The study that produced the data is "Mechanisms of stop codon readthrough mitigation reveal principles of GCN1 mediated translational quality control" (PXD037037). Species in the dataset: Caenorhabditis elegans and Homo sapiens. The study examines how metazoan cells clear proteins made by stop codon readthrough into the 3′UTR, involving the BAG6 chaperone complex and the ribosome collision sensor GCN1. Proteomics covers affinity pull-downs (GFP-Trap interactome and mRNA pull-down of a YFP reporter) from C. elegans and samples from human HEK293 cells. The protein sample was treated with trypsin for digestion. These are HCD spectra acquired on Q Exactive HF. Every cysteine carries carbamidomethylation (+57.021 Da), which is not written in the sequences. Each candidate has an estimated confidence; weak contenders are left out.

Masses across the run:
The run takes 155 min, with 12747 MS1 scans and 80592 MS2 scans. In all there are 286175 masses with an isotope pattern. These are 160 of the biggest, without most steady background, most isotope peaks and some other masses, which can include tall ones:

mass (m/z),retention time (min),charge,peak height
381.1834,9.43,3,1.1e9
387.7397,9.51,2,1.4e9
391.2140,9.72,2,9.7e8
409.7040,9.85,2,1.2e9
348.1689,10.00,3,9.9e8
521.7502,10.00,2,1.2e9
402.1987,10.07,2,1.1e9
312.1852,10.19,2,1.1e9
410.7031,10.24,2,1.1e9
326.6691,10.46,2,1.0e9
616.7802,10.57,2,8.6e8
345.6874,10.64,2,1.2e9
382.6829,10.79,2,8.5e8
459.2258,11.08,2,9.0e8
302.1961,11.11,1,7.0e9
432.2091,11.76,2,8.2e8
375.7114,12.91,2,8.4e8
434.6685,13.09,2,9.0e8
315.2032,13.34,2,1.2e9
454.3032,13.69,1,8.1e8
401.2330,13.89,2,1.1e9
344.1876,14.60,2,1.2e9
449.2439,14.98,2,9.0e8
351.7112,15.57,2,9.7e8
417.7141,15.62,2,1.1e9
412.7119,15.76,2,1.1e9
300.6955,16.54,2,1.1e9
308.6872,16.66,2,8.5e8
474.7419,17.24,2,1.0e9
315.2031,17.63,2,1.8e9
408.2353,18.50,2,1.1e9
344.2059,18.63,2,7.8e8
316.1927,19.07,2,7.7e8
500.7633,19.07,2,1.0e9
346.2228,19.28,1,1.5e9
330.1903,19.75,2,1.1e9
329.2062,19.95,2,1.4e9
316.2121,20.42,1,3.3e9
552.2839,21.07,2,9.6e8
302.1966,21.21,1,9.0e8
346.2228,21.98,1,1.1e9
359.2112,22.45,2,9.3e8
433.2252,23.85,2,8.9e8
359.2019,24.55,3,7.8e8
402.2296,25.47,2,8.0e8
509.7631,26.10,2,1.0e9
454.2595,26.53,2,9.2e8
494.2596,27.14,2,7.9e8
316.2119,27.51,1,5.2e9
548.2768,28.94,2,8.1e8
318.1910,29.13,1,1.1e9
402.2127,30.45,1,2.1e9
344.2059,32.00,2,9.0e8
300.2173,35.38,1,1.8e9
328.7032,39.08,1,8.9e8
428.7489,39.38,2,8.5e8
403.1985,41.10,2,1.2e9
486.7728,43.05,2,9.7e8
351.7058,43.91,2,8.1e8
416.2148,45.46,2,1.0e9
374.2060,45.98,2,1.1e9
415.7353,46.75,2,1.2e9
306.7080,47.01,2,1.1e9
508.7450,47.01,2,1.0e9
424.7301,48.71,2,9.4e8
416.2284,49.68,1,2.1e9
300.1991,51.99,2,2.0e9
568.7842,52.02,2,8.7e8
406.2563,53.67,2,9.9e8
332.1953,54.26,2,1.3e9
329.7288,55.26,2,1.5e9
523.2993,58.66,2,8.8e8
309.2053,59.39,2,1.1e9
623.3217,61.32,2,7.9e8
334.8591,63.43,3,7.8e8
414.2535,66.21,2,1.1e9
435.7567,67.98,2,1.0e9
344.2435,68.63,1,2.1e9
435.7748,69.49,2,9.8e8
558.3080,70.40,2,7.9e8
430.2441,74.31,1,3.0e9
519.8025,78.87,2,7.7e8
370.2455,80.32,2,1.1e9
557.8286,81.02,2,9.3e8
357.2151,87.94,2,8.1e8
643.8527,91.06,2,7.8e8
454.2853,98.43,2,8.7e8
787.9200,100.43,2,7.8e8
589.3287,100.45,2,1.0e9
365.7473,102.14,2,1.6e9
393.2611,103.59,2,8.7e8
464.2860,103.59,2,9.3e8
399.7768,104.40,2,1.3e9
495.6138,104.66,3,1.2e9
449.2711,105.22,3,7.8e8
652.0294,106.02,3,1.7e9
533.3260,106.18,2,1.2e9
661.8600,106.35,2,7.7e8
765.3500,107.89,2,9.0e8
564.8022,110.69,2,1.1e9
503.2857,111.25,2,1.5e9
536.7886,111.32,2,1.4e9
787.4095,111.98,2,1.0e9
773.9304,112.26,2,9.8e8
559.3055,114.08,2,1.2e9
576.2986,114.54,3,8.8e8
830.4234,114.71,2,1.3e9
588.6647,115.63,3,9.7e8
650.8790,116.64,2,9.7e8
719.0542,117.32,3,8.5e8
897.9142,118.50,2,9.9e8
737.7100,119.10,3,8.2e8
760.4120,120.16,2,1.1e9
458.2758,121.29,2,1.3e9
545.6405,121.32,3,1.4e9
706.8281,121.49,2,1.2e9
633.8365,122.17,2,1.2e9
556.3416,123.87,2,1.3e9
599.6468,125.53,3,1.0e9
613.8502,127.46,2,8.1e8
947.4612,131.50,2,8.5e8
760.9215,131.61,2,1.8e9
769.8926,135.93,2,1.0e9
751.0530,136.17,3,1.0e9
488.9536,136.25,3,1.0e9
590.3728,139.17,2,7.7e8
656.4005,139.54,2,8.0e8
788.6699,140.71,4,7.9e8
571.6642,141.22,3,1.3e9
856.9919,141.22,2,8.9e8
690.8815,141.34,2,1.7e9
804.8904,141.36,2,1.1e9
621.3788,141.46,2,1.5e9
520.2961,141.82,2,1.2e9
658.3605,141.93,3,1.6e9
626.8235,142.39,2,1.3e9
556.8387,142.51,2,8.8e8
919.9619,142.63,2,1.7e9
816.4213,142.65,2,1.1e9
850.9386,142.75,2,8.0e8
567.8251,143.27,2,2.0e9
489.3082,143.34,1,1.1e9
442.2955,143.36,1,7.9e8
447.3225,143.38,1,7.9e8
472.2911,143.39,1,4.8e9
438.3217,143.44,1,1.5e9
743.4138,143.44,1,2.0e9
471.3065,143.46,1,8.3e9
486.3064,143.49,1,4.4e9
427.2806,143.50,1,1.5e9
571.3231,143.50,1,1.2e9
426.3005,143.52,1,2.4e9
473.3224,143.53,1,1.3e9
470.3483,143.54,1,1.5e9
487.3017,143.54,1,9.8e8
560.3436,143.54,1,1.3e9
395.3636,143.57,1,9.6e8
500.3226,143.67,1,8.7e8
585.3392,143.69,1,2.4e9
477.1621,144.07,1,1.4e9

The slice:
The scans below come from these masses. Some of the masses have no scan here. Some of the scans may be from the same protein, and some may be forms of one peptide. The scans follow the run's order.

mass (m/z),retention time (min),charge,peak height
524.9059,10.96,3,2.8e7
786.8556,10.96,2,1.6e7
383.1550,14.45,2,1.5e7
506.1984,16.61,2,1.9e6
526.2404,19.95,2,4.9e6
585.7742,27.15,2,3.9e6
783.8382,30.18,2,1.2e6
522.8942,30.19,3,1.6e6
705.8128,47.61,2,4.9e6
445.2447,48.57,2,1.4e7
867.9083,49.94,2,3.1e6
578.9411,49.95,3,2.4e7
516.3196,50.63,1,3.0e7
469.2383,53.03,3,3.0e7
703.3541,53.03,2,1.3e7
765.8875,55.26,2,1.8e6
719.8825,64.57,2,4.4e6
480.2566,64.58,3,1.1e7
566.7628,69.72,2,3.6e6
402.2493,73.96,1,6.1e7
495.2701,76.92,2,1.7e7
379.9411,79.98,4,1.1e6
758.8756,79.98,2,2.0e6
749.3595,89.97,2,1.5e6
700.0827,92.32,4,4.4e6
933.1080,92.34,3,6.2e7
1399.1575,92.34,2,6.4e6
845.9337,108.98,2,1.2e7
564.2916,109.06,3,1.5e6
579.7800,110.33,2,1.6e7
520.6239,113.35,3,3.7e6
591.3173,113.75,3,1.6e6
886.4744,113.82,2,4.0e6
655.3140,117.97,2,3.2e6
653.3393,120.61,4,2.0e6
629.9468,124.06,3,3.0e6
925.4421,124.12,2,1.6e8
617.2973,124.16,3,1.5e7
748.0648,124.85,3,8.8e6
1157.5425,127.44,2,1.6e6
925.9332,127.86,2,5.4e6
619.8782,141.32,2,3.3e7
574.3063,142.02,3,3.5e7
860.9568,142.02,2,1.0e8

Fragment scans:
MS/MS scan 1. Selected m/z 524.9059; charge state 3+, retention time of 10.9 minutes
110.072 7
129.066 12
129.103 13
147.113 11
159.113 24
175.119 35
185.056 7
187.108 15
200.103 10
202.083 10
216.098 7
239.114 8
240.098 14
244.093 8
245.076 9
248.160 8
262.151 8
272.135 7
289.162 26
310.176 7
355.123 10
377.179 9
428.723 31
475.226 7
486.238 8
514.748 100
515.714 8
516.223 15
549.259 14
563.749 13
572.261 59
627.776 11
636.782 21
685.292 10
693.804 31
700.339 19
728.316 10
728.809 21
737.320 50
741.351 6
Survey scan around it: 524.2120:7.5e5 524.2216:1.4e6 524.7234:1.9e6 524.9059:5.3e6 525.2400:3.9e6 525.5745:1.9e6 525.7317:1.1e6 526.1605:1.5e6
Peak annotations: 159.11 -> a2, 175.12 -> y1, 187.11 -> b2, 202.08 -> int SN, 216.10 -> int NE-CO, 244.09 -> int NE, 245.08 -> int EN[Deamidated], 272.14 -> y2-NH3, 289.16 -> y2, 428.72 -> y7(2+), 475.23 -> y4, 486.24 -> y8(2+), 514.75 -> y9(2+), 563.75 -> y10-NH3(2+), 572.26 -> y10(2+), 627.78 -> y11-H2O(2+), 636.78 -> y11(2+), 685.29 -> y12-NH3(2+), 693.80 -> y12(2+), 700.34 -> y6, 728.32 -> y13-H2O(2+), 728.81 -> y13-NH3(2+), 737.32 -> y13(2+)
Proposed peptides: {"VSNEN[Deamidated]GDRPQGENR": "99%"}
From: Hyaluronan/mRNA-binding protein domain-containing protein (vig-1, H2KYR1)

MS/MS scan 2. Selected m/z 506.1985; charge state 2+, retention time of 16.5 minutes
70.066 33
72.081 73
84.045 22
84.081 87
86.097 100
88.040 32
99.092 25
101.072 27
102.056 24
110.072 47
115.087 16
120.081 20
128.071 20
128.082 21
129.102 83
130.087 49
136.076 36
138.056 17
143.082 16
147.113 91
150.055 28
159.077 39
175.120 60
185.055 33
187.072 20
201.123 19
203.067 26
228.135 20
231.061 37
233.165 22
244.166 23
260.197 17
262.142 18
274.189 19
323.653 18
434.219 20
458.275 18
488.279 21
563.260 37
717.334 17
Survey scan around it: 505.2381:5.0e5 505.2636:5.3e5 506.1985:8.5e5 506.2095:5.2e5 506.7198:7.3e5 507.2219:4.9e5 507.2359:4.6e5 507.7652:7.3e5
Peak annotations: 72.08 -> immonium V, 84.05 -> immonium E-H2O, 88.04 -> a1, 102.06 -> immonium E, 175.12 -> y1, 203.07 -> a2, 231.06 -> b2, 274.19 -> y2, 434.22 -> y3, 563.26 -> y4, 717.33 -> y6-CH4SO
Proposed peptides: {"DDAM[Oxidation]ECVR": "99%"}
From: COP9/Signalosome and eIF3 complex-shared subunit 1 (cif-1, Q94261)

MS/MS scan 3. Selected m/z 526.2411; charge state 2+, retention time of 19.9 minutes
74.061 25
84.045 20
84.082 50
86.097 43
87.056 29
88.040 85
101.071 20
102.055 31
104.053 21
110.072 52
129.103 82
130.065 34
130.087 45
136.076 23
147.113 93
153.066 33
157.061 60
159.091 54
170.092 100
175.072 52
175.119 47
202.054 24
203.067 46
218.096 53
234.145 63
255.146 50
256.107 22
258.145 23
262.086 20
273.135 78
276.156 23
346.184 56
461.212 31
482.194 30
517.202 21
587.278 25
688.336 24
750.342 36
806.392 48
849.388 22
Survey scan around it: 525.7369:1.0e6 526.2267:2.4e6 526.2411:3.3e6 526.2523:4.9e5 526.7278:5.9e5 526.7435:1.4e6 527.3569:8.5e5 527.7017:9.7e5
Peak annotations: 74.06 -> immonium T, 84.05 -> immonium E-H2O, 84.08 -> immonium K-NH3, 87.06 -> a1, 88.04 -> immonium D, 101.07 -> immonium Q, 102.06 -> immonium E, 104.05 -> immonium M, 129.10 -> y1-H2O, 130.09 -> y1-NH3, 147.11 -> y1, 218.10 -> a2, 234.15 -> y2, 806.39 -> y7
Proposed peptides: {"NMTQDEVSK": "90%"}
From: Large ribosomal subunit protein mL43 (mrpl-34, O02220)

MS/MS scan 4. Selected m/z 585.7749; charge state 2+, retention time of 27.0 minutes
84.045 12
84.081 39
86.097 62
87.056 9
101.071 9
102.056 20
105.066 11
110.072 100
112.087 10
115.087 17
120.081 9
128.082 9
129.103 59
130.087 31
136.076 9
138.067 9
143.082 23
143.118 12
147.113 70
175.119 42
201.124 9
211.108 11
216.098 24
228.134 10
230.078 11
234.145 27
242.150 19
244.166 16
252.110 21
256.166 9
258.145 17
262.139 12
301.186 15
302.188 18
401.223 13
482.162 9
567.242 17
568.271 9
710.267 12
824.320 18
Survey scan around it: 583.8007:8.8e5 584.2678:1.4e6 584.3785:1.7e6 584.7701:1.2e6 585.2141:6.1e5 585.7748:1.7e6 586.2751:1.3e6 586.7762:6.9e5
Peak annotations: 84.08 -> immonium K-NH3, 86.10 -> immonium L/I, 87.06 -> immonium N, 110.07 -> immonium H, 129.10 -> y1-H2O, 130.09 -> y1-NH3, 147.11 -> y1, 201.12 -> int LS, 228.13 -> int NL, 230.08 -> int ND, 234.15 -> y2, 252.11 -> b2, 482.16 -> b4, 710.27 -> b6, 824.32 -> b7
Proposed peptides: {"HNDDIDNLSK": "99%"}
From: Laminin subunit beta-1 (lam-1, O44565)

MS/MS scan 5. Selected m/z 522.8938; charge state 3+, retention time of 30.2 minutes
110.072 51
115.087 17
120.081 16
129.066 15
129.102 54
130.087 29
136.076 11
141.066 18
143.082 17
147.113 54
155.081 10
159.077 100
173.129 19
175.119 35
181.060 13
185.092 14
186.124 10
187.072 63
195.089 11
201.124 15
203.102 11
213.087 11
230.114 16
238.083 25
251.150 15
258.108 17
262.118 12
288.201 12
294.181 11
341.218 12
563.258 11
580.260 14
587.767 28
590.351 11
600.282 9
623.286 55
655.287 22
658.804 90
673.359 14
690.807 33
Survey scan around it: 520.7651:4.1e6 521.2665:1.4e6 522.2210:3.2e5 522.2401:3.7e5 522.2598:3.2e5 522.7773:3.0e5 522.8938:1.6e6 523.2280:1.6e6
Peak annotations: 159.08 -> a2, 175.12 -> y1, 187.07 -> b2, 230.11 -> a3, 258.11 -> b3, 563.26 -> y4, 623.29 -> y11-CH4SO(2+), 655.29 -> y11(2+), 658.80 -> y12-CH4SO(2+), 690.81 -> y12(2+)
Proposed peptides: {"DAAAARDDAM[Oxidation]ECVR": "90%"}
From: COP9/Signalosome and eIF3 complex-shared subunit 1 (cif-1, Q94261)

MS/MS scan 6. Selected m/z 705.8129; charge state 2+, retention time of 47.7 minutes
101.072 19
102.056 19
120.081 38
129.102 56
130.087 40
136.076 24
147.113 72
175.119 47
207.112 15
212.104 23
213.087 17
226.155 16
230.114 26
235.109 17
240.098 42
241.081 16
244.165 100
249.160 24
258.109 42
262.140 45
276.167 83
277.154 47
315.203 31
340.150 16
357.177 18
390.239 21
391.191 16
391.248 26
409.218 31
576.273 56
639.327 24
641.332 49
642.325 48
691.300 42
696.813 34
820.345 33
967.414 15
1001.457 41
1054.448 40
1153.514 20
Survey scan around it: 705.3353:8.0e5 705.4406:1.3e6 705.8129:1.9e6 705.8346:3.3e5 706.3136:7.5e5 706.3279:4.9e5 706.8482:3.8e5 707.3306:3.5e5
Peak annotations: 101.07 -> a1, 102.06 -> immonium E, 120.08 -> immonium F, 175.12 -> y1, 207.11 -> int SF-CO, 230.11 -> a2, 235.11 -> int SF, 240.10 -> b2-H2O, 241.08 -> b2-NH3, 258.11 -> b2, 276.17 -> y2, 340.15 -> b3-NH3, 357.18 -> b3, 391.19 -> y3, 576.27 -> y5, 691.30 -> y6, 820.35 -> y7, 967.41 -> y8, 1054.45 -> y9, 1153.51 -> y10
Proposed peptides: {"QEVSFEDGQDTR": "99%"}
From: Hyaluronan/mRNA-binding protein domain-containing protein (vig-1, H2KYR1)

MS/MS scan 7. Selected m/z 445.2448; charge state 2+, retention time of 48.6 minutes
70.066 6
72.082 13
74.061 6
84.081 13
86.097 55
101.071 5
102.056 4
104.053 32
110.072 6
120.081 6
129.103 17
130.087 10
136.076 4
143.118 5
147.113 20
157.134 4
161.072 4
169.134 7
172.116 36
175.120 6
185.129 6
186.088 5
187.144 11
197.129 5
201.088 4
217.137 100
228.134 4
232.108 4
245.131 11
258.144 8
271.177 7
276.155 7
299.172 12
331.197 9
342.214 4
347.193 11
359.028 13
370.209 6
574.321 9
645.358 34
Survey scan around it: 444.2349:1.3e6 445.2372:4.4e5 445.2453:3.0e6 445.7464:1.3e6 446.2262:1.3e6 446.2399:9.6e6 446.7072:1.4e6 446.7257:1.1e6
Peak annotations: 84.08 -> immonium K-NH3, 86.10 -> immonium L/I, 102.06 -> immonium E, 104.05 -> immonium M, 129.10 -> y1-H2O, 130.09 -> y1-NH3, 147.11 -> y1, 157.13 -> int IA-CO, 185.13 -> int IA, 186.09 -> int AGG, 201.09 -> int AE, 217.14 -> a2, 228.13 -> int GGL, 245.13 -> b2, 258.14 -> y2-H2O, 276.16 -> y2, 299.17 -> int IAGG, 347.19 -> y3, 574.32 -> y6, 645.36 -> y7
Proposed peptides: {"MIAGGLAEK": "99%"}
From: ABC transporter domain-containing protein (abcf-2, G5EFG4)

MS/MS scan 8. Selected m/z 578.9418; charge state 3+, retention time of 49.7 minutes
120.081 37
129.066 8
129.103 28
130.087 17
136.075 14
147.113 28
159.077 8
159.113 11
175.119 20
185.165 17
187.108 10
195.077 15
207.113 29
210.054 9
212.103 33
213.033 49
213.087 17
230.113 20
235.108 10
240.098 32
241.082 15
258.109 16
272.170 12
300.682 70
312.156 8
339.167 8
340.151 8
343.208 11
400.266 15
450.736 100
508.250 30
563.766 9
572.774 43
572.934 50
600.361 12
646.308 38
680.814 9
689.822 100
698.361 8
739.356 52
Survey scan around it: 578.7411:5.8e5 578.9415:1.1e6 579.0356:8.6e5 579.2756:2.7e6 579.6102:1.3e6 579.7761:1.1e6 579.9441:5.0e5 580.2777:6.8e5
Relative to scan 6, the neutral mass is about 324.19 Da heavier. Recurring here: scan 6's b2 and y1. Moved by the same mass: scan 6's y2 to 600.36 (y5 here).
Peak annotations: 120.08 -> immonium F, 159.11 -> int VS-CO, 175.12 -> y1, 187.11 -> int VS, 207.11 -> int SF-CO, 230.11 -> a2, 235.11 -> int SF, 240.10 -> b2-H2O, 241.08 -> b2-NH3, 258.11 -> b2, 272.17 -> y2, 300.68 -> y5(2+), 339.17 -> b3-H2O, 340.15 -> b3-NH3, 343.21 -> y3, 450.74 -> y8(2+), 508.25 -> y9(2+), 563.77 -> y10-H2O(2+), 572.77 -> y10(2+), 572.93 -> prec-H2O(3+), 600.36 -> y5, 646.31 -> y11(2+), 680.81 -> y12-H2O(2+), 689.82 -> y12(2+), 698.36 -> y6-NH3, 739.36 -> y13(2+)
Proposed peptides: {"QEVSFEDGQDTRAPR": "99%"}
From: Hyaluronan/mRNA-binding protein domain-containing protein (vig-1, H2KYR1)

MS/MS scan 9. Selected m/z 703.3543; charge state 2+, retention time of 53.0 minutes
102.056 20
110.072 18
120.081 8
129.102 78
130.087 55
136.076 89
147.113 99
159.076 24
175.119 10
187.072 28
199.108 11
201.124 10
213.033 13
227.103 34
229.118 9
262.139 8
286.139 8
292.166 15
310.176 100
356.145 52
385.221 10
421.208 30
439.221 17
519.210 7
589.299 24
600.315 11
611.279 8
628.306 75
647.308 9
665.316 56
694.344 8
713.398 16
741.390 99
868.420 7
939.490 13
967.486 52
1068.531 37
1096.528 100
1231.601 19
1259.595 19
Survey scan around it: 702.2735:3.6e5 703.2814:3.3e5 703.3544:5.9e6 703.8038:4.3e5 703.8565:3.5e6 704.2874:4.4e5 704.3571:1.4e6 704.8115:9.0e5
Peak annotations: 102.06 -> immonium E, 129.10 -> y1-H2O, 130.09 -> y1-NH3, 136.08 -> immonium Y, 147.11 -> y1, 199.11 -> int PE-CO, 201.12 -> a2, 227.10 -> int PE, 229.12 -> b2, 292.17 -> y2-H2O, 310.18 -> y2, 356.15 -> int PEE, 385.22 -> b3, 421.21 -> y3-H2O, 439.22 -> y3, 519.21 -> int PEEY, 589.30 -> y9(2+), 600.32 -> a5, 611.28 -> b5-NH3, 628.31 -> b5, 647.31 -> y5-H2O, 665.32 -> y5, 694.34 -> prec-H2O(2+), 713.40 -> a6, 741.39 -> b6, 939.49 -> a8, 967.49 -> b8, 1068.53 -> a9, 1096.53 -> b9, 1231.60 -> a10, 1259.60 -> b10
Proposed peptides: {"IDRNEIPEEYK": "99%"}
From: MICOS complex subunit MIC19 (chch-3, Q21551)

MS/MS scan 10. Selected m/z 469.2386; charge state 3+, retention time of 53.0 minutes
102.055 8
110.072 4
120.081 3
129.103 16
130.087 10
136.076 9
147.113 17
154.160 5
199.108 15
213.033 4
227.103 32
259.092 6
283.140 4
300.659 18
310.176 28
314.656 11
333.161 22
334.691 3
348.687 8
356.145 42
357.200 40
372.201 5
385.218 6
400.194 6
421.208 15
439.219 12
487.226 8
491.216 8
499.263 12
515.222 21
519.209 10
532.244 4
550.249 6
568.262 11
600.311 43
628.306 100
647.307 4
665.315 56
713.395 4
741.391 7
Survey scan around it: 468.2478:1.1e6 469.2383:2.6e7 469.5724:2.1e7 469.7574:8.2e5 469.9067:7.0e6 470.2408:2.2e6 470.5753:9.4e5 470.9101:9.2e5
The same neutral mass as scan 9, in a different charge state and at about the same time. Shared peaks include scan 9's b3, b5, b6, y1, y2, y3 and y5.
Peak annotations: 102.06 -> immonium E, 129.10 -> y1-H2O, 130.09 -> y1-NH3, 136.08 -> immonium Y, 147.11 -> y1, 199.11 -> int PE-CO, 227.10 -> int PE, 259.09 -> int EE, 310.18 -> y2, 314.66 -> b5(2+), 333.16 -> y5(2+), 356.15 -> int PEE, 385.22 -> b3, 400.19 -> int RNE, 421.21 -> y3-H2O, 439.22 -> y3, 499.26 -> b4, 515.22 -> int DRNE, 519.21 -> int PEEY, 550.25 -> y4-H2O, 568.26 -> y4, 600.31 -> a5, 628.31 -> b5, 647.31 -> y5-H2O, 665.32 -> y5, 713.40 -> a6, 741.39 -> b6
Proposed peptides: {"IDRNEIPEEYK": "99%"}
From: MICOS complex subunit MIC19 (chch-3, Q21551)

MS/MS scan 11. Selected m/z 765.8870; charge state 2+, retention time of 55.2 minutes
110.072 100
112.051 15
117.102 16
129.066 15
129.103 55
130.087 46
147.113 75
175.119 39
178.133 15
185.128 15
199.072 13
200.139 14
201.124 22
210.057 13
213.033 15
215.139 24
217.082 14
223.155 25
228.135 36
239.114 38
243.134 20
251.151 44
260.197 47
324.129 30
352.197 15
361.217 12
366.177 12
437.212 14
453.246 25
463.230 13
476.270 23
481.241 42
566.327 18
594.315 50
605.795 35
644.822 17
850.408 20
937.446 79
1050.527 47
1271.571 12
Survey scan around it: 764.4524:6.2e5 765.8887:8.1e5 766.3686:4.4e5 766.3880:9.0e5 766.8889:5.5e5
Peak annotations: 110.07 -> immonium H, 129.10 -> y1-H2O, 130.09 -> y1-NH3, 147.11 -> y1, 199.07 -> int TD-H2O, 201.12 -> int LS, 215.14 -> a2, 217.08 -> int TD, 223.16 -> int HL-CO, 239.11 -> int TH, 243.13 -> b2, 251.15 -> int HL, 260.20 -> y2, 352.20 -> int THL, 453.25 -> a4, 463.23 -> b4-H2O, 476.27 -> y4, 481.24 -> b4, 566.33 -> a5, 594.32 -> b5, 644.82 -> y12(2+), 850.41 -> y8, 937.45 -> y9, 1050.53 -> y10, 1271.57 -> b12
Proposed peptides: {"LETHLSGTTDSELK": "99%"}
From: Transcellular chaperone signaling (X)cross tissue (txt-6, B1GRJ8)

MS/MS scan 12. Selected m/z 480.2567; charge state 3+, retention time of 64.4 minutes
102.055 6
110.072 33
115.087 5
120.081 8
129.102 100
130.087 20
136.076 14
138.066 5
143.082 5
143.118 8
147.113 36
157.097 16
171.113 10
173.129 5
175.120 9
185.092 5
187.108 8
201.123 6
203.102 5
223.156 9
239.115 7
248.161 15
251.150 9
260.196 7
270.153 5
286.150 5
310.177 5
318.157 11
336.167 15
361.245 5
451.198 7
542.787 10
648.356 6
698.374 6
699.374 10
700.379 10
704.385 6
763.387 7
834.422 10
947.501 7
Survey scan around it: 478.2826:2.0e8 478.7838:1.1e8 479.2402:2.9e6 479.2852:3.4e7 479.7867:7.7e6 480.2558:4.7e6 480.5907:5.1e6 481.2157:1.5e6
Peak annotations: 102.06 -> immonium E, 110.07 -> immonium H, 129.10 -> a2, 130.09 -> y1-NH3, 147.11 -> y1, 157.10 -> b2, 223.16 -> int HL-CO, 239.12 -> int TH, 248.16 -> y2, 251.15 -> int HL, 318.16 -> int PTH-H2O, 336.17 -> int PTH, 361.25 -> y3, 542.79 -> y10(2+), 648.36 -> y6, 763.39 -> y7, 834.42 -> y8, 947.50 -> y9
Proposed peptides: {"GVPTHLADGTEITK": "99%"}
From: Cysteine--tRNA ligase, cytoplasmic (cars-1, O76618)

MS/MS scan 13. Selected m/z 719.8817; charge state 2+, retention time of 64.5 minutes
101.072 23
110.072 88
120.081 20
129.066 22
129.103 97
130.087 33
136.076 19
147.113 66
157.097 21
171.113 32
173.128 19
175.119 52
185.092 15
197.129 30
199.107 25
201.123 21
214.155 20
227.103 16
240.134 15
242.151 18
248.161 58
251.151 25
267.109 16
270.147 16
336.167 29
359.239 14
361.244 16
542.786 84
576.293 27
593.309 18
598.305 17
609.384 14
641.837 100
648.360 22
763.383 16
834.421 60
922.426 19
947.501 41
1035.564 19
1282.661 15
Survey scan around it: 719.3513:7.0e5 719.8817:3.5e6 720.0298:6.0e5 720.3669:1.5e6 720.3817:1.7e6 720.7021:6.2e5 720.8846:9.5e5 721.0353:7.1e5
Same neutral mass as scan 12, at another charge and at about the same time. The peaks in common include scan 12's y1, y2, y3, y6, y7, y8, y9 and y10(2+).
Peak annotations: 110.07 -> immonium H, 129.10 -> a2, 130.09 -> y1-NH3, 147.11 -> y1, 157.10 -> b2, 171.11 -> int PT-CO, 197.13 -> int VP, 199.11 -> int PT, 248.16 -> y2, 251.15 -> int HL, 336.17 -> int PTH, 361.24 -> y3, 542.79 -> y10(2+), 593.31 -> y11(2+), 641.84 -> y12(2+), 648.36 -> y6, 763.38 -> y7, 834.42 -> y8, 947.50 -> y9, 1282.66 -> y12
Proposed peptides: {"GVPTHLADGTEITK": "99%"}
From: Cysteine--tRNA ligase, cytoplasmic (cars-1, O76618)

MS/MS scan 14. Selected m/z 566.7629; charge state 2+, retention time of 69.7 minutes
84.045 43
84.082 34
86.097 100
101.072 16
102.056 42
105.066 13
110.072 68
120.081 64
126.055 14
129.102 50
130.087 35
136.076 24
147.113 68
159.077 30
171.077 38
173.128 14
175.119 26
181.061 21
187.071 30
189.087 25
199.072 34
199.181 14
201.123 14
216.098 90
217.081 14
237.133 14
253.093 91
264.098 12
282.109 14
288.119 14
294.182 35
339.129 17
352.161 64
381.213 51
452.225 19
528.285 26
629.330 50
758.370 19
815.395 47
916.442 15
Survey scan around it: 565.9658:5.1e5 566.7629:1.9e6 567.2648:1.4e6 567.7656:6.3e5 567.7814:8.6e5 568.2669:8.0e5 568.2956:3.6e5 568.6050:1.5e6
Peak annotations: 84.05 -> immonium E-H2O, 84.08 -> immonium K-NH3, 102.06 -> a1, 120.08 -> immonium F, 129.10 -> y1-H2O, 130.09 -> y1-NH3, 147.11 -> y1, 189.09 -> a2, 199.07 -> b2-H2O, 217.08 -> b2, 288.12 -> int TGE, 294.18 -> y2, 381.21 -> y3, 528.29 -> y4, 629.33 -> y5, 758.37 -> y6, 815.40 -> y7, 916.44 -> y8
Proposed peptides: {"ESTGETFSFK": "99%"}
From: Transmembrane protein 199 (CELE_F09E5.11, Q19259)

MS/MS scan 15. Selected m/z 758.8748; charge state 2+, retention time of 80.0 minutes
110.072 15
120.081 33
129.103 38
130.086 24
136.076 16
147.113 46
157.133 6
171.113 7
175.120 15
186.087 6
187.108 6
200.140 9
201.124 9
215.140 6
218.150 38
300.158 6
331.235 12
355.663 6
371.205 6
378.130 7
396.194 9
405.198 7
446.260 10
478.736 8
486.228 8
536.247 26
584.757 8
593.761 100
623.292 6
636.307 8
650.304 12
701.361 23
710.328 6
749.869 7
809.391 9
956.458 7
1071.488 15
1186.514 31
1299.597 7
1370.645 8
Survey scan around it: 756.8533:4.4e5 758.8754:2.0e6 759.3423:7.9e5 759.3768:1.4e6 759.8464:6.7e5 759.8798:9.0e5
Peak annotations: 110.07 -> immonium H, 120.08 -> immonium F, 129.10 -> y1-H2O, 130.09 -> y1-NH3, 147.11 -> y1, 187.11 -> a2, 200.14 -> y2-H2O, 201.12 -> y2-NH3, 218.15 -> y2, 300.16 -> int DLA, 331.24 -> y3, 355.66 -> b6(2+), 371.21 -> b3, 378.13 -> int FDD, 396.19 -> b7-H2O(2+), 405.20 -> b7(2+), 446.26 -> y4, 478.74 -> b8(2+), 486.23 -> b4, 536.25 -> b9(2+), 584.76 -> b10-H2O(2+), 593.76 -> b10(2+), 623.29 -> b5, 650.30 -> b11(2+), 701.36 -> y12(2+), 710.33 -> b6, 749.87 -> prec-H2O(2+), 809.39 -> b7, 956.46 -> b8, 1071.49 -> b9, 1186.51 -> b10, 1299.60 -> b11, 1370.65 -> b12
Proposed peptides: {"DVRDHSVFDDLAK": "99%"}
From: Cysteine--tRNA ligase, cytoplasmic (cars-1, O76618)

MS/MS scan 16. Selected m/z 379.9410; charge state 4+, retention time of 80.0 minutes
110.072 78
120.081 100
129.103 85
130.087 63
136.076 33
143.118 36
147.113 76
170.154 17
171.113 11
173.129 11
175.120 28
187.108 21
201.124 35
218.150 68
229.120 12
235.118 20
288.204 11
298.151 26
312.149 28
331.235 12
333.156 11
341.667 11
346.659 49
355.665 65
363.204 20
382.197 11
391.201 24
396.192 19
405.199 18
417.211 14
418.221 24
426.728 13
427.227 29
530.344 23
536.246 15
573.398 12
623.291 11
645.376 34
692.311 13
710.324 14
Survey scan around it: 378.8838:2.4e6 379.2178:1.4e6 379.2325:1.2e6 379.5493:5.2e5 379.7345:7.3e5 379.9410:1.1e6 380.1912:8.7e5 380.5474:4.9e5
The same neutral mass as scan 15, in a different charge state and at about the same time. Recurring here: that scan's b5, b6, b6(2+), b7(2+), b9(2+), y1, y2 and y3.
Peak annotations: 110.07 -> immonium H, 120.08 -> immonium F, 129.10 -> y1-H2O, 130.09 -> y1-NH3, 147.11 -> y1, 187.11 -> a2, 201.12 -> y2-NH3, 218.15 -> y2, 229.12 -> int DL, 312.15 -> b5(2+), 331.24 -> y3, 346.66 -> b6-H2O(2+), 355.67 -> b6(2+), 396.19 -> b7-H2O(2+), 405.20 -> b7(2+), 536.25 -> b9(2+), 623.29 -> b5, 692.31 -> b6-H2O, 710.32 -> b6
Proposed peptides: {"DVRDHSVFDDLAK": "99%"}
From: Cysteine--tRNA ligase, cytoplasmic (cars-1, O76618)

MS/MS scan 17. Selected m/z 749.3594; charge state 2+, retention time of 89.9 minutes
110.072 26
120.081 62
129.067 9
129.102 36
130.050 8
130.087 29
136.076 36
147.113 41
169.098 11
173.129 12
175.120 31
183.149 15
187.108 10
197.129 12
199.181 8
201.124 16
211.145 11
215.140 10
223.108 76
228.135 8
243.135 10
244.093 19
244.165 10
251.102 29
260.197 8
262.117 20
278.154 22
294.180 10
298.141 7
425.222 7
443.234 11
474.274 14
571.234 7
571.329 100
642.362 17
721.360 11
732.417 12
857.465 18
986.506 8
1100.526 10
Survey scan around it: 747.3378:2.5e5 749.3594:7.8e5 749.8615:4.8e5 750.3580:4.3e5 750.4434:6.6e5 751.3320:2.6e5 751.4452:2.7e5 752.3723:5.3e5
Peak annotations: 120.08 -> immonium F, 129.10 -> y1-H2O, 130.09 -> y1-NH3, 136.08 -> immonium Y, 147.11 -> y1, 169.10 -> int AP, 197.13 -> int PV, 223.11 -> a2, 244.09 -> int NE, 251.10 -> b2, 262.12 -> int FN, 278.15 -> y2, 294.18 -> int PPV, 425.22 -> int PPVM, 474.27 -> y4, 571.33 -> y5, 642.36 -> y6, 857.47 -> y8, 986.51 -> y9, 1100.53 -> y10
Proposed peptides: {"SYFNESQAPPVMK": "99%"}
From: Cysteine--tRNA ligase, cytoplasmic (cars-1, O76618)

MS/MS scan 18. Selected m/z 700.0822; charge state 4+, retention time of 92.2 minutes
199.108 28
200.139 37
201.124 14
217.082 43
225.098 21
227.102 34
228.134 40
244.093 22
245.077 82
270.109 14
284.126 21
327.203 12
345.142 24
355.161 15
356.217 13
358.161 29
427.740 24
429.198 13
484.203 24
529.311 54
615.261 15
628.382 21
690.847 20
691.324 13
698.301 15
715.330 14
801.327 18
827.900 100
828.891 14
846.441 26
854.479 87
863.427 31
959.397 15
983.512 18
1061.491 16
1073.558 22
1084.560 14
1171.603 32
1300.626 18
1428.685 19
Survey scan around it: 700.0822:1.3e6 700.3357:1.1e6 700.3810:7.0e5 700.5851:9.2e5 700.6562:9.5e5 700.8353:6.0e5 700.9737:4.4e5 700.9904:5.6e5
Peak annotations: 199.11 -> int PE-CO, 200.14 -> int NI-CO, 217.08 -> a2, 227.10 -> int PE, 228.13 -> int NI, 244.09 -> int EN, 245.08 -> b2, 284.13 -> int PEG, 345.14 -> int TEN, 355.16 -> int APEG, 358.16 -> b3, 427.74 -> y7(2+), 429.20 -> b4, 484.20 -> int PEGAE, 529.31 -> y4, 615.26 -> b6, 628.38 -> y5, 698.30 -> b7-H2O, 827.90 -> y15(2+), 854.48 -> y7, 863.43 -> y16(2+), 959.40 -> b9, 983.51 -> y8, 1084.56 -> y9, 1171.60 -> y10, 1300.63 -> y11, 1428.69 -> y13
Proposed peptides: {"DELAGETENIAPEGAESTEPEVPREK": "99%"}
From: Hyaluronan/mRNA-binding protein domain-containing protein (vig-1, H2KYR1)

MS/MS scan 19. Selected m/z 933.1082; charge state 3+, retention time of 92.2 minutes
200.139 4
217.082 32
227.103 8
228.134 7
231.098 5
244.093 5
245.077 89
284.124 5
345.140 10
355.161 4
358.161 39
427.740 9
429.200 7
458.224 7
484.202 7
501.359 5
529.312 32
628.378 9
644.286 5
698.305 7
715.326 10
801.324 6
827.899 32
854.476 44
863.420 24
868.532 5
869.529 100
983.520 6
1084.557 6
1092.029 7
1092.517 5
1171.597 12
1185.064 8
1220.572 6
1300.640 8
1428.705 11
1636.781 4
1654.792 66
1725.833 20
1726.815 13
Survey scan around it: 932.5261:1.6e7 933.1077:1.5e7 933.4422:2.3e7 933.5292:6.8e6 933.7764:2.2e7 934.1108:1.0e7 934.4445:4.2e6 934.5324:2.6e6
Same neutral mass as scan 18, at another charge and at about the same time. Recurring here: scan 18's y7(2+), y8, y9, y10, y11, y13, y15(2+) and y16(2+).
Peak annotations: 200.14 -> int NI-CO, 217.08 -> a2, 227.10 -> int PE, 228.13 -> int NI, 231.10 -> int ET, 244.09 -> int EN, 245.08 -> b2, 284.12 -> int PEG, 345.14 -> int TEN, 355.16 -> int APEG, 358.16 -> b3, 427.74 -> y7(2+), 429.20 -> b4, 458.22 -> int TENI, 484.20 -> int PEGAE, 529.31 -> y4, 628.38 -> y5, 698.31 -> b7-H2O, 827.90 -> y15(2+), 854.48 -> y7, 863.42 -> y16(2+), 983.52 -> y8, 1084.56 -> y9, 1092.03 -> y20(2+), 1171.60 -> y10, 1185.06 -> y22(2+), 1220.57 -> y23(2+), 1300.64 -> y11, 1428.71 -> y13, 1636.78 -> y15-H2O, 1654.79 -> y15, 1725.83 -> y16
Proposed peptides: {"DELAGETENIAPEGAESTEPEVPREK": "99%"}
From: Hyaluronan/mRNA-binding protein domain-containing protein (vig-1, H2KYR1)

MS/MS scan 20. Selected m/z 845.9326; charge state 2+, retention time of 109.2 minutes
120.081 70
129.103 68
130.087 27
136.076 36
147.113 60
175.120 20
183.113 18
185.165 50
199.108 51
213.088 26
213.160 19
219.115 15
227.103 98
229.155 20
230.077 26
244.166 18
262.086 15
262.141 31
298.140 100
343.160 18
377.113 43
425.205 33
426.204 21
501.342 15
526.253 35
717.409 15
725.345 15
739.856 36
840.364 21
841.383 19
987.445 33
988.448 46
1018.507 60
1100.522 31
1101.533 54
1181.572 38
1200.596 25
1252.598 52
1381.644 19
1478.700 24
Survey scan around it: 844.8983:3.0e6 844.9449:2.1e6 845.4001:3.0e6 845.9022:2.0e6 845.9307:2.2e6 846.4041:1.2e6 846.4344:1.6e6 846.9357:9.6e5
Peak annotations: 129.10 -> y1-H2O, 130.09 -> y1-NH3, 136.08 -> immonium Y, 147.11 -> y1, 185.17 -> a2, 213.16 -> b2, 298.14 -> int PEA, 501.34 -> y4, 717.41 -> y6, 739.86 -> y13(2+), 1018.51 -> y9, 1181.57 -> y10, 1252.60 -> y11, 1381.64 -> y12, 1478.70 -> y13
Proposed peptides: {"LVPEAYGEDSEQLLK": "99%"}
From: Cysteine--tRNA ligase, cytoplasmic (cars-1, O76618)

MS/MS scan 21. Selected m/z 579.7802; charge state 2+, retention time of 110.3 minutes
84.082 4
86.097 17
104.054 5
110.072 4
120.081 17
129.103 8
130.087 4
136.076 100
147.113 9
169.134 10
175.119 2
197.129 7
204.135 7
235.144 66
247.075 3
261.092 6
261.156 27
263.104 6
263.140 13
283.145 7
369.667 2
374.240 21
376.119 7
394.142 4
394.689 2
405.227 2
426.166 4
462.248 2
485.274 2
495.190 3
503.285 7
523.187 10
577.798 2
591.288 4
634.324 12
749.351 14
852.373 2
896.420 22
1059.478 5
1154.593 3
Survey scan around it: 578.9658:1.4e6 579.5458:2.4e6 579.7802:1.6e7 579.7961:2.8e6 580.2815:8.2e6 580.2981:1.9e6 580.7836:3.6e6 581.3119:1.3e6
Peak annotations: 84.08 -> immonium K-NH3, 86.10 -> immonium L/I, 104.05 -> immonium M, 120.08 -> immonium F, 129.10 -> y1-H2O, 130.09 -> y1-NH3, 136.08 -> immonium Y, 147.11 -> y1, 204.14 -> y2, 235.14 -> a2, 247.08 -> int DM, 261.09 -> int ME, 261.16 -> y3, 263.10 -> int FD, 263.14 -> b2, 374.24 -> y4, 376.12 -> int DME, 394.14 -> int FDM, 426.17 -> int YFD, 485.27 -> y5-H2O, 503.29 -> y5, 523.19 -> int FDME, 634.32 -> y6, 749.35 -> y7, 896.42 -> y8, 1059.48 -> y9
Proposed peptides: {"VYFDMEIGGK": "99%"}
From: Peptidyl-prolyl cis-trans isomerase 5 (cyn-5, P52013)

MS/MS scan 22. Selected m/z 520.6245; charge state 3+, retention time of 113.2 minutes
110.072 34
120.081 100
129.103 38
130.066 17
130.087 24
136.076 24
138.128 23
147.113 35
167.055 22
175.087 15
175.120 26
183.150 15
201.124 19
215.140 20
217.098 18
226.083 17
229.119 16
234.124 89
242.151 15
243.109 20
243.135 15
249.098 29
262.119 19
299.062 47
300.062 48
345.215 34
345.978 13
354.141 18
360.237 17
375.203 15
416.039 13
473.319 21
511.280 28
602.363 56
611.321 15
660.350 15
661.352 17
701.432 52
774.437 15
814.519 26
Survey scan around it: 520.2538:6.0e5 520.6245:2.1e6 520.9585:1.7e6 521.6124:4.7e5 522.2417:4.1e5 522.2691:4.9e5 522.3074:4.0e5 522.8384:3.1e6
Peak annotations: 120.08 -> immonium F, 129.10 -> y1-H2O, 130.09 -> y1-NH3, 147.11 -> y1, 201.12 -> int VE-CO, 215.14 -> int IE-CO, 229.12 -> int VE, 234.12 -> a2, 242.15 -> int QL, 243.11 -> int NQ, 243.14 -> int IE, 262.12 -> b2, 360.24 -> y3, 375.20 -> b3, 473.32 -> y4, 602.36 -> y5, 701.43 -> y6, 814.52 -> y7
Proposed peptides: {"NFIENQLVEIGRK": "99%"}
From: Large ribosomal subunit protein mL43 (mrpl-34, O02220)

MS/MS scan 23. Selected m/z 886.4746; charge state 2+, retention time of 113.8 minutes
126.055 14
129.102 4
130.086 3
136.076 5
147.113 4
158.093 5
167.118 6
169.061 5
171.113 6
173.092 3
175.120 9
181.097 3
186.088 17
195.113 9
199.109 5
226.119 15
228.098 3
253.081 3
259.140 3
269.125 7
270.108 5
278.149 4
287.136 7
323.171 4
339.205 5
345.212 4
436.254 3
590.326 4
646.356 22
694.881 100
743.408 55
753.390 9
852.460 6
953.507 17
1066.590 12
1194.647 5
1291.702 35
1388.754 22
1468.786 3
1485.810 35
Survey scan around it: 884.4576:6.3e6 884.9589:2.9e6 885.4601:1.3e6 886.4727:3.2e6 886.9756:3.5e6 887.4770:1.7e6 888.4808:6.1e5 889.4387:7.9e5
Peak annotations: 136.08 -> immonium Y, 158.09 -> a2, 167.12 -> int PP-CO, 169.06 -> b2-NH3, 171.11 -> int TP-CO, 173.09 -> int AT, 175.12 -> y1, 181.10 -> int TP-H2O, 186.09 -> b2, 195.11 -> int PP, 199.11 -> int TP, 226.12 -> int PQ, 259.14 -> a3, 269.13 -> b3-H2O, 270.11 -> b3-NH3, 287.14 -> b3, 323.17 -> int PPQ, 339.21 -> int PQL, 436.25 -> int PPQL, 590.33 -> y5, 646.36 -> y11(2+), 694.88 -> y12(2+), 743.41 -> y13(2+), 753.39 -> y6, 852.46 -> y7, 953.51 -> y8, 1066.59 -> y9, 1194.65 -> y10, 1291.70 -> y11, 1388.75 -> y12, 1468.79 -> y13-NH3, 1485.81 -> y13
Proposed peptides: {"NATPPPQLTVYNSLTR": "99%"}
From: Cysteine--tRNA ligase, cytoplasmic (cars-1, O76618)

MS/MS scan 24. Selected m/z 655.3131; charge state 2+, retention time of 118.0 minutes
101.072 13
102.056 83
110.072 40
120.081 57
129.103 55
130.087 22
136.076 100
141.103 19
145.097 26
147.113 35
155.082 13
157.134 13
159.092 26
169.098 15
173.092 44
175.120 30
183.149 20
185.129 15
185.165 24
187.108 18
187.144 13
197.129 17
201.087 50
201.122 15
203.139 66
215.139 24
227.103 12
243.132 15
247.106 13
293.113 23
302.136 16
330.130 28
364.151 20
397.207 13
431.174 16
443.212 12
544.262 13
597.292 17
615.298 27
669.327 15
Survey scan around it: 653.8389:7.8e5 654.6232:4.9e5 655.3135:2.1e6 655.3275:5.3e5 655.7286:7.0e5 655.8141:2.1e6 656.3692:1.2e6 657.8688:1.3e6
Peak annotations: 102.06 -> immonium E, 136.08 -> immonium Y, 145.10 -> a2, 155.08 -> b2-H2O, 173.09 -> b2, 185.13 -> y2-H2O, 203.14 -> y2, 302.14 -> b3, 330.13 -> int AEE, 364.15 -> int AYE, 431.17 -> b4, 443.21 -> int AEEL, 544.26 -> b5, 597.29 -> b6-H2O, 615.30 -> b6
Proposed peptides: {"TAEELAYEAELA": "99%"}
From: Hyaluronan/mRNA-binding protein domain-containing protein (vig-1, H2KYR1)

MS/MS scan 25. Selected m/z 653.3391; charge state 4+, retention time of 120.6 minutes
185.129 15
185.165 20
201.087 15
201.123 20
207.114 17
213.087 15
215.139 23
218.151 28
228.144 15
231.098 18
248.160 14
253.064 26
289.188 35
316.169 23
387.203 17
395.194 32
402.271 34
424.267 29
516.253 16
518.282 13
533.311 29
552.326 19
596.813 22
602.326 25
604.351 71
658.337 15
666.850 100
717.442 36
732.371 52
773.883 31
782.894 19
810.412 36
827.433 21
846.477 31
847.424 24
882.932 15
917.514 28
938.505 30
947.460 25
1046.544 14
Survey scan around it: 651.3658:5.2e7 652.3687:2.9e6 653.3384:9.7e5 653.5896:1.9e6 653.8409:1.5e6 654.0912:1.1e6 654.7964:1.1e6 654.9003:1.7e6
Peak annotations: 185.13 -> int IA, 201.09 -> int AE, 201.12 -> y2-NH3, 213.09 -> int TE-H2O, 218.15 -> y2, 228.14 -> b2, 231.10 -> int TE, 289.19 -> y3, 316.17 -> int IAM, 395.19 -> int PPAE, 402.27 -> y4, 424.27 -> b4, 518.28 -> b9(2+), 533.31 -> y5, 552.33 -> b5, 602.33 -> b11(2+), 604.35 -> y6, 658.34 -> b12-NH3(2+), 666.85 -> b12(2+), 717.44 -> y7, 732.37 -> b13(2+), 773.88 -> b14-H2O(2+), 782.89 -> b14(2+), 810.41 -> b7, 846.48 -> y8, 847.42 -> b15(2+), 882.93 -> b16(2+), 917.51 -> y9, 938.51 -> b8, 947.46 -> b17(2+)
Proposed peptides: {"RAPVQEEKPPAEMTEAEIAMLAAK": "99%"}
From: Troponin T (mup-2, Q27371)

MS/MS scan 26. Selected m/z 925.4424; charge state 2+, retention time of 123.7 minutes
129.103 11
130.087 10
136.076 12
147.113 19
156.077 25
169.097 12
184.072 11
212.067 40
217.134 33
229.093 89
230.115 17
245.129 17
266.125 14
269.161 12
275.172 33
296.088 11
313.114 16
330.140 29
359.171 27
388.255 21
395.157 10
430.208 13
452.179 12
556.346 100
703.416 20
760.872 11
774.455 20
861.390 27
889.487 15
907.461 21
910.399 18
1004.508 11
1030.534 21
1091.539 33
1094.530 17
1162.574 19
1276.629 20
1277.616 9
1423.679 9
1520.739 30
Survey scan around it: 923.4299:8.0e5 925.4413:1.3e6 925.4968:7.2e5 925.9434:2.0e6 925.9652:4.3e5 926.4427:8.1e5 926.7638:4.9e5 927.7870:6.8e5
Peak annotations: 129.10 -> y1-H2O, 130.09 -> y1-NH3, 147.11 -> y1, 169.10 -> int PA, 212.07 -> b2-NH3, 217.13 -> int PF-CO, 229.09 -> b2, 245.13 -> int PF, 275.17 -> y3, 313.11 -> b3-NH3, 330.14 -> b3, 359.17 -> int PFN, 388.26 -> y4, 430.21 -> int PFNA, 556.35 -> y6, 703.42 -> y7, 760.87 -> y15(2+), 774.46 -> y8, 889.49 -> y9, 1004.51 -> y10, 1091.54 -> y11, 1162.57 -> y12, 1276.63 -> y13, 1423.68 -> y14, 1520.74 -> y15
Proposed peptides: {"NNTPFNASDDAFPALGAK": "99%"}
From: Hyaluronan/mRNA-binding protein domain-containing protein (vig-1, H2KYR1)

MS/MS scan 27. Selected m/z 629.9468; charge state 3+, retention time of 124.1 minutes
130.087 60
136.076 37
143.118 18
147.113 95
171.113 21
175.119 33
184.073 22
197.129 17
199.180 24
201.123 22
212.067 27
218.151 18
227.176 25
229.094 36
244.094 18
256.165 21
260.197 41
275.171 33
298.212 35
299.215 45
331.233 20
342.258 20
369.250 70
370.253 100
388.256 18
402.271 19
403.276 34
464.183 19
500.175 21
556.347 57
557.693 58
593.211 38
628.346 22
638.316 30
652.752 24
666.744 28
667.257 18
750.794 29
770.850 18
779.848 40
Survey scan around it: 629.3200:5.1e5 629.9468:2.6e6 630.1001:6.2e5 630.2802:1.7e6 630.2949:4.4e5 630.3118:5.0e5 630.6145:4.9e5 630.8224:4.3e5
Peak annotations: 130.09 -> y1-NH3, 147.11 -> y1, 201.12 -> y2-NH3, 212.07 -> b2-NH3, 218.15 -> y2, 229.09 -> b2, 275.17 -> y3, 388.26 -> y4, 556.35 -> y6, 770.85 -> y15-H2O(2+), 779.85 -> y15(2+)
Proposed peptides: {"NNTPFNASDDAFPALGAK and a calcium ion in place of two protons (+37.947 Da), position not fixed by the fragments": "40%"}
From: Hyaluronan/mRNA-binding protein domain-containing protein (vig-1, H2KYR1), if the peptide is right

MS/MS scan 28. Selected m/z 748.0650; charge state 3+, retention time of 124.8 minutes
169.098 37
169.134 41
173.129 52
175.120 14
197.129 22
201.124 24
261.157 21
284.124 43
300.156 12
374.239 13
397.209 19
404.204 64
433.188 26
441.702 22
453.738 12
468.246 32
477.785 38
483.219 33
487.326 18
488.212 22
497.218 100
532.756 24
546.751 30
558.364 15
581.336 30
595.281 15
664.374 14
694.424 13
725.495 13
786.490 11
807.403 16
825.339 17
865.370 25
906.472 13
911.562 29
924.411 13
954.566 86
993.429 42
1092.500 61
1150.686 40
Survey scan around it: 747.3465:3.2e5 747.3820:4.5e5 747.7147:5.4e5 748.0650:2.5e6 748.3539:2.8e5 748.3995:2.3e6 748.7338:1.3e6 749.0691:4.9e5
Peak annotations: 169.10 -> b2, 169.13 -> int VP-CO, 197.13 -> int VP, 261.16 -> y2, 284.12 -> int PAD, 300.16 -> int ADI, 374.24 -> y3, 397.21 -> int PADI, 433.19 -> b8(2+), 468.25 -> int PADIA, 477.79 -> y9(2+), 487.33 -> y4, 488.21 -> b9-H2O(2+), 497.22 -> b9(2+), 546.75 -> b10(2+), 558.36 -> y5, 595.28 -> b11(2+), 865.37 -> b8, 954.57 -> y9, 993.43 -> b9, 1092.50 -> b10, 1150.69 -> y11
Proposed peptides: {"PATEEAHEQVPVPADIALLNK": "99%"}
From: RNA helicase (ddx-19, Q22308)

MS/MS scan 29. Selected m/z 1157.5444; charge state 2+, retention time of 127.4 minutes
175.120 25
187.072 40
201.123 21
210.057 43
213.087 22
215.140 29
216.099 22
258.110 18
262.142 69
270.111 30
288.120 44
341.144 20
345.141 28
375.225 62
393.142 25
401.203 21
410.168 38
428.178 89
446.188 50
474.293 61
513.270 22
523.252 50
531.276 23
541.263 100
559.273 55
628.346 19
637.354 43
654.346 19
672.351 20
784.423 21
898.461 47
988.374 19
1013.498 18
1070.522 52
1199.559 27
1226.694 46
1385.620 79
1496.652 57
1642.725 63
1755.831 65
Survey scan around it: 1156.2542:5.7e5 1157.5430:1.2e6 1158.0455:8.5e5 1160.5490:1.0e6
Peak annotations: 187.07 -> int GE, 215.14 -> int TI, 216.10 -> b3, 258.11 -> int EQ, 262.14 -> y2, 270.11 -> int GET-H2O, 288.12 -> int GET, 345.14 -> b4, 375.23 -> y3, 401.20 -> int GETI, 428.18 -> b5-H2O, 446.19 -> b5, 474.29 -> y4, 531.28 -> a6, 541.26 -> b6-H2O, 559.27 -> b6, 637.35 -> y5, 654.35 -> b7-H2O, 672.35 -> b7, 784.42 -> y6, 898.46 -> y7, 1013.50 -> y8, 1070.52 -> y9, 1199.56 -> y10, 1385.62 -> y12, 1496.65 -> y13-NH3, 1642.73 -> y14, 1755.83 -> y15
Proposed peptides: {"SAGETIIEQGEEGDNFYVIDK": "99%"}
From: cAMP-dependent protein kinase regulatory subunit (kin-2, P30625)

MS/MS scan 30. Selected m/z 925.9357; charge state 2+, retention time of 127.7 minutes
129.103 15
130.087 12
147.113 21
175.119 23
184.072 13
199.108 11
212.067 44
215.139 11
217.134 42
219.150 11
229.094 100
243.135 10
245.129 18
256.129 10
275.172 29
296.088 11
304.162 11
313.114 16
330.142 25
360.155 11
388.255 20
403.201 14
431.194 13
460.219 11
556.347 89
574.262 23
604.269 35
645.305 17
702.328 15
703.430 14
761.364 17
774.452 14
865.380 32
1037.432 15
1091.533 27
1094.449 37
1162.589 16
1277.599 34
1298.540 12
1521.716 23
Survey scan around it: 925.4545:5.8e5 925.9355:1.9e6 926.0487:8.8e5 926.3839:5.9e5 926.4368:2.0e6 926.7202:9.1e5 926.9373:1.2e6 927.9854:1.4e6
Against scan 26, this peptide measures about 0.99 Da heavier. Shared peaks include that scan's b3, y1, y3, y4, y6, y8, y11 and y12. Shifted by that mass, divided by the ion's charge: scan 26's y13 to 1277.60, y15 to 1521.72, y15(2+) to 761.36.
Peak annotations: 129.10 -> y1-H2O, 130.09 -> y1-NH3, 147.11 -> y1, 199.11 -> int TP, 212.07 -> b2-NH3, 217.13 -> int PF-CO, 229.09 -> b2, 245.13 -> int PF, 275.17 -> y3, 313.11 -> b3-NH3, 330.14 -> b3, 360.16 -> int PFN[Deamidated], 388.26 -> y4, 431.19 -> int PFN[Deamidated]A, 460.22 -> int NTPF, 556.35 -> y6, 574.26 -> b5, 761.36 -> y15(2+), 774.45 -> y8, 1091.53 -> y11, 1162.59 -> y12, 1277.60 -> y13, 1521.72 -> y15
Proposed peptides: {"NNTPFN[Deamidated]ASDDAFPALGAK": "99%"}
From: Hyaluronan/mRNA-binding protein domain-containing protein (vig-1, H2KYR1)

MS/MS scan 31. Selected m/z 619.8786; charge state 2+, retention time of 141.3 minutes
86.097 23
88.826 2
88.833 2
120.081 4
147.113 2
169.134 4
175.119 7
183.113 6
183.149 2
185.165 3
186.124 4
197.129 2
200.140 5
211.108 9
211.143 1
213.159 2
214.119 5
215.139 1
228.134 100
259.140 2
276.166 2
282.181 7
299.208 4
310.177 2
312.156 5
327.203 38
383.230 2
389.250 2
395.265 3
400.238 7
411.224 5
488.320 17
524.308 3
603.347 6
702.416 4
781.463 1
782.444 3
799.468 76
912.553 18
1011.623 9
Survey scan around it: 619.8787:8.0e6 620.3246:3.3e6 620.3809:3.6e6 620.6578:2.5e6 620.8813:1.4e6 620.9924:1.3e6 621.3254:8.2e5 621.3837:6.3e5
Peak annotations: 86.10 -> immonium L/I, 169.13 -> int PV-CO, 175.12 -> y1, 183.15 -> int LP-CO, 185.17 -> int VL-CO, 186.12 -> int NV-CO, 197.13 -> int PV, 200.14 -> a2, 211.11 -> b2-NH3, 211.14 -> int LP, 213.16 -> int VL, 214.12 -> int NV, 215.14 -> int LT, 228.13 -> b2, 259.14 -> y2-NH3, 276.17 -> y2, 299.21 -> a3, 310.18 -> b3-NH3, 312.16 -> int PVD, 327.20 -> b3, 389.25 -> y3, 400.24 -> y7(2+), 411.22 -> int PVDV, 488.32 -> y4, 524.31 -> int PVDVL, 603.35 -> y5, 702.42 -> y6, 781.46 -> y7-H2O, 782.44 -> y7-NH3, 799.47 -> y7, 912.55 -> y8, 1011.62 -> y9
Proposed peptides: {"LNVLPVDVLTR": "99%"}
From: Cysteine--tRNA ligase, cytoplasmic (cars-1, O76618)

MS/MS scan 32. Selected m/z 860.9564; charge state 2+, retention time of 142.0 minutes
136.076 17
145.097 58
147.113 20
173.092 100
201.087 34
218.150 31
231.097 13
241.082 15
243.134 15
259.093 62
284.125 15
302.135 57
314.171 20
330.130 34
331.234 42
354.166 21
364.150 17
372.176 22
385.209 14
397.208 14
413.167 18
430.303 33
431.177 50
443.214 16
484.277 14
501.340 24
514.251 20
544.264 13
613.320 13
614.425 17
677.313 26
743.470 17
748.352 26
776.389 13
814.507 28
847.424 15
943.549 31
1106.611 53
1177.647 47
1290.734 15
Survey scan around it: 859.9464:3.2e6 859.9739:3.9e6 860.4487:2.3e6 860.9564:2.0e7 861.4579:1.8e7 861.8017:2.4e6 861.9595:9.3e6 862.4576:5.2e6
Against scan 24, this peptide measures about 411.29 Da heavier. Recurring here: that scan's b2, b3, b4 and b5. Shifted by that mass: scan 24's y2 to 614.43 (y6 here).
Peak annotations: 136.08 -> immonium Y, 145.10 -> a2, 147.11 -> y1, 173.09 -> b2, 201.09 -> int AE, 218.15 -> y2, 231.10 -> int EE-CO, 241.08 -> int EE-H2O, 243.13 -> int EL, 259.09 -> int EE, 284.13 -> b3-H2O, 302.14 -> b3, 314.17 -> int ELA, 330.13 -> int AEE, 331.23 -> y3, 354.17 -> int EEL-H2O, 364.15 -> int AYE, 372.18 -> int EEL, 385.21 -> int AELA, 413.17 -> b4-H2O, 430.30 -> y4, 431.18 -> b4, 443.21 -> int AEEL, 501.34 -> y5, 544.26 -> b5, 614.43 -> y6, 743.47 -> y7, 814.51 -> y8, 943.55 -> y9, 1106.61 -> y10, 1177.65 -> y11, 1290.73 -> y12
Proposed peptides: {"TAEELAYEAELAVLAK": "99%"}
From: Hyaluronan/mRNA-binding protein domain-containing protein (vig-1, H2KYR1)

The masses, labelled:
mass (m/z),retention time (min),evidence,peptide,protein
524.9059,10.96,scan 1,VSNEN[Deamidated]GDRPQGENR,vig-1
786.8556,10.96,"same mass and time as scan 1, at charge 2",VSNEN[Deamidated]GDRPQGENR,vig-1
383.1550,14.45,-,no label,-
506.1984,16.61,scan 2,DDAM[Oxidation]ECVR,cif-1
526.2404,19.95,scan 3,NMTQDEVSK,mrpl-34
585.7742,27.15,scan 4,HNDDIDNLSK,lam-1
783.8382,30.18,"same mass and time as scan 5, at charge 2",DAAAARDDAM[Oxidation]ECVR,cif-1
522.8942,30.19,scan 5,DAAAARDDAM[Oxidation]ECVR,cif-1
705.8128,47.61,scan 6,QEVSFEDGQDTR,vig-1
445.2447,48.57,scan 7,MIAGGLAEK,abcf-2
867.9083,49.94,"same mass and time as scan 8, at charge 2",QEVSFEDGQDTRAPR,vig-1
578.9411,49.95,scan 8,QEVSFEDGQDTRAPR,vig-1
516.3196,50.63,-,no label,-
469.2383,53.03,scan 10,IDRNEIPEEYK,chch-3
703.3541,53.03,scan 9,IDRNEIPEEYK,chch-3
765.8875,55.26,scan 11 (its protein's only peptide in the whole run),LETHLSGTTDSELK,txt-6 (rests on one peptide)
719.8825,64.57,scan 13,GVPTHLADGTEITK,cars-1
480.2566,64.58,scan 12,GVPTHLADGTEITK,cars-1
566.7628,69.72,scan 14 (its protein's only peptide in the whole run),ESTGETFSFK,Transmembrane protein 199 (Q19259) (rests on one peptide)
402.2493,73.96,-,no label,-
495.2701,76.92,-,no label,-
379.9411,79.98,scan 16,DVRDHSVFDDLAK,cars-1
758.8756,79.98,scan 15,DVRDHSVFDDLAK,cars-1
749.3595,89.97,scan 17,SYFNESQAPPVMK,cars-1
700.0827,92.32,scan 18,DELAGETENIAPEGAESTEPEVPREK,vig-1
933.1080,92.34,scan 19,DELAGETENIAPEGAESTEPEVPREK,vig-1
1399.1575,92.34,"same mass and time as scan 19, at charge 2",DELAGETENIAPEGAESTEPEVPREK,vig-1
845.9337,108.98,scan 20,LVPEAYGEDSEQLLK,cars-1
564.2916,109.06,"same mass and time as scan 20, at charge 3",LVPEAYGEDSEQLLK,cars-1
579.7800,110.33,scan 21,VYFDMEIGGK,cyn-5
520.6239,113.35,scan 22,NFIENQLVEIGRK,mrpl-34
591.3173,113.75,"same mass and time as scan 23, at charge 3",NATPPPQLTVYNSLTR,cars-1
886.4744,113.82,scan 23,NATPPPQLTVYNSLTR,cars-1
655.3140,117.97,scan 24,TAEELAYEAELA,vig-1
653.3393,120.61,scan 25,RAPVQEEKPPAEMTEAEIAMLAAK,mup-2
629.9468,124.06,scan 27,NNTPFNASDDAFPALGAK with a calcium ion in place of two protons (+37.947 Da) (unlocalised) (only a guess),"vig-1, if the peptide is right"
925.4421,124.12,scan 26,NNTPFNASDDAFPALGAK,vig-1
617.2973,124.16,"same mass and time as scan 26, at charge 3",NNTPFNASDDAFPALGAK,vig-1
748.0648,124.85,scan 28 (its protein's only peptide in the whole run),PATEEAHEQVPVPADIALLNK,ddx-19 (rests on one peptide)
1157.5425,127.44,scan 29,SAGETIIEQGEEGDNFYVIDK,kin-2
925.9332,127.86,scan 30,NNTPFN[Deamidated]ASDDAFPALGAK,vig-1
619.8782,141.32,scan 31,LNVLPVDVLTR,cars-1
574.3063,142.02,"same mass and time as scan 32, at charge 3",TAEELAYEAELAVLAK,vig-1
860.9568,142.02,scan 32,TAEELAYEAELAVLAK,vig-1

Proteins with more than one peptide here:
- Scans 1, 6, 8, 18, 19, 24, 26, 30 and 32: 7 peptides of Hyaluronan/mRNA-binding protein domain-containing protein (vig-1, H2KYR1). These scans cover residues 91-104, 140-154, 210-251 and 361-378 of its 378 residues. Scan 27 may belong here too.
- Scans 2 and 5: 2 peptides of COP9/Signalosome and eIF3 complex-shared subunit 1 (cif-1, Q94261). These scans cover residues 204-217 of its 390 residues.
- Scans 3 and 22: 2 peptides of Large ribosomal subunit protein mL43 (mrpl-34, O02220). These scans cover residues 64-76 and 110-118 of its 189 residues.
- Scans 12, 13, 15, 16, 17, 20, 23 and 31: 6 peptides of Cysteine--tRNA ligase, cytoplasmic (cars-1, O76618). These scans cover residues 177-192, 269-281, 361-373, 386-396, 443-457 and 877-890 of its 909 residues.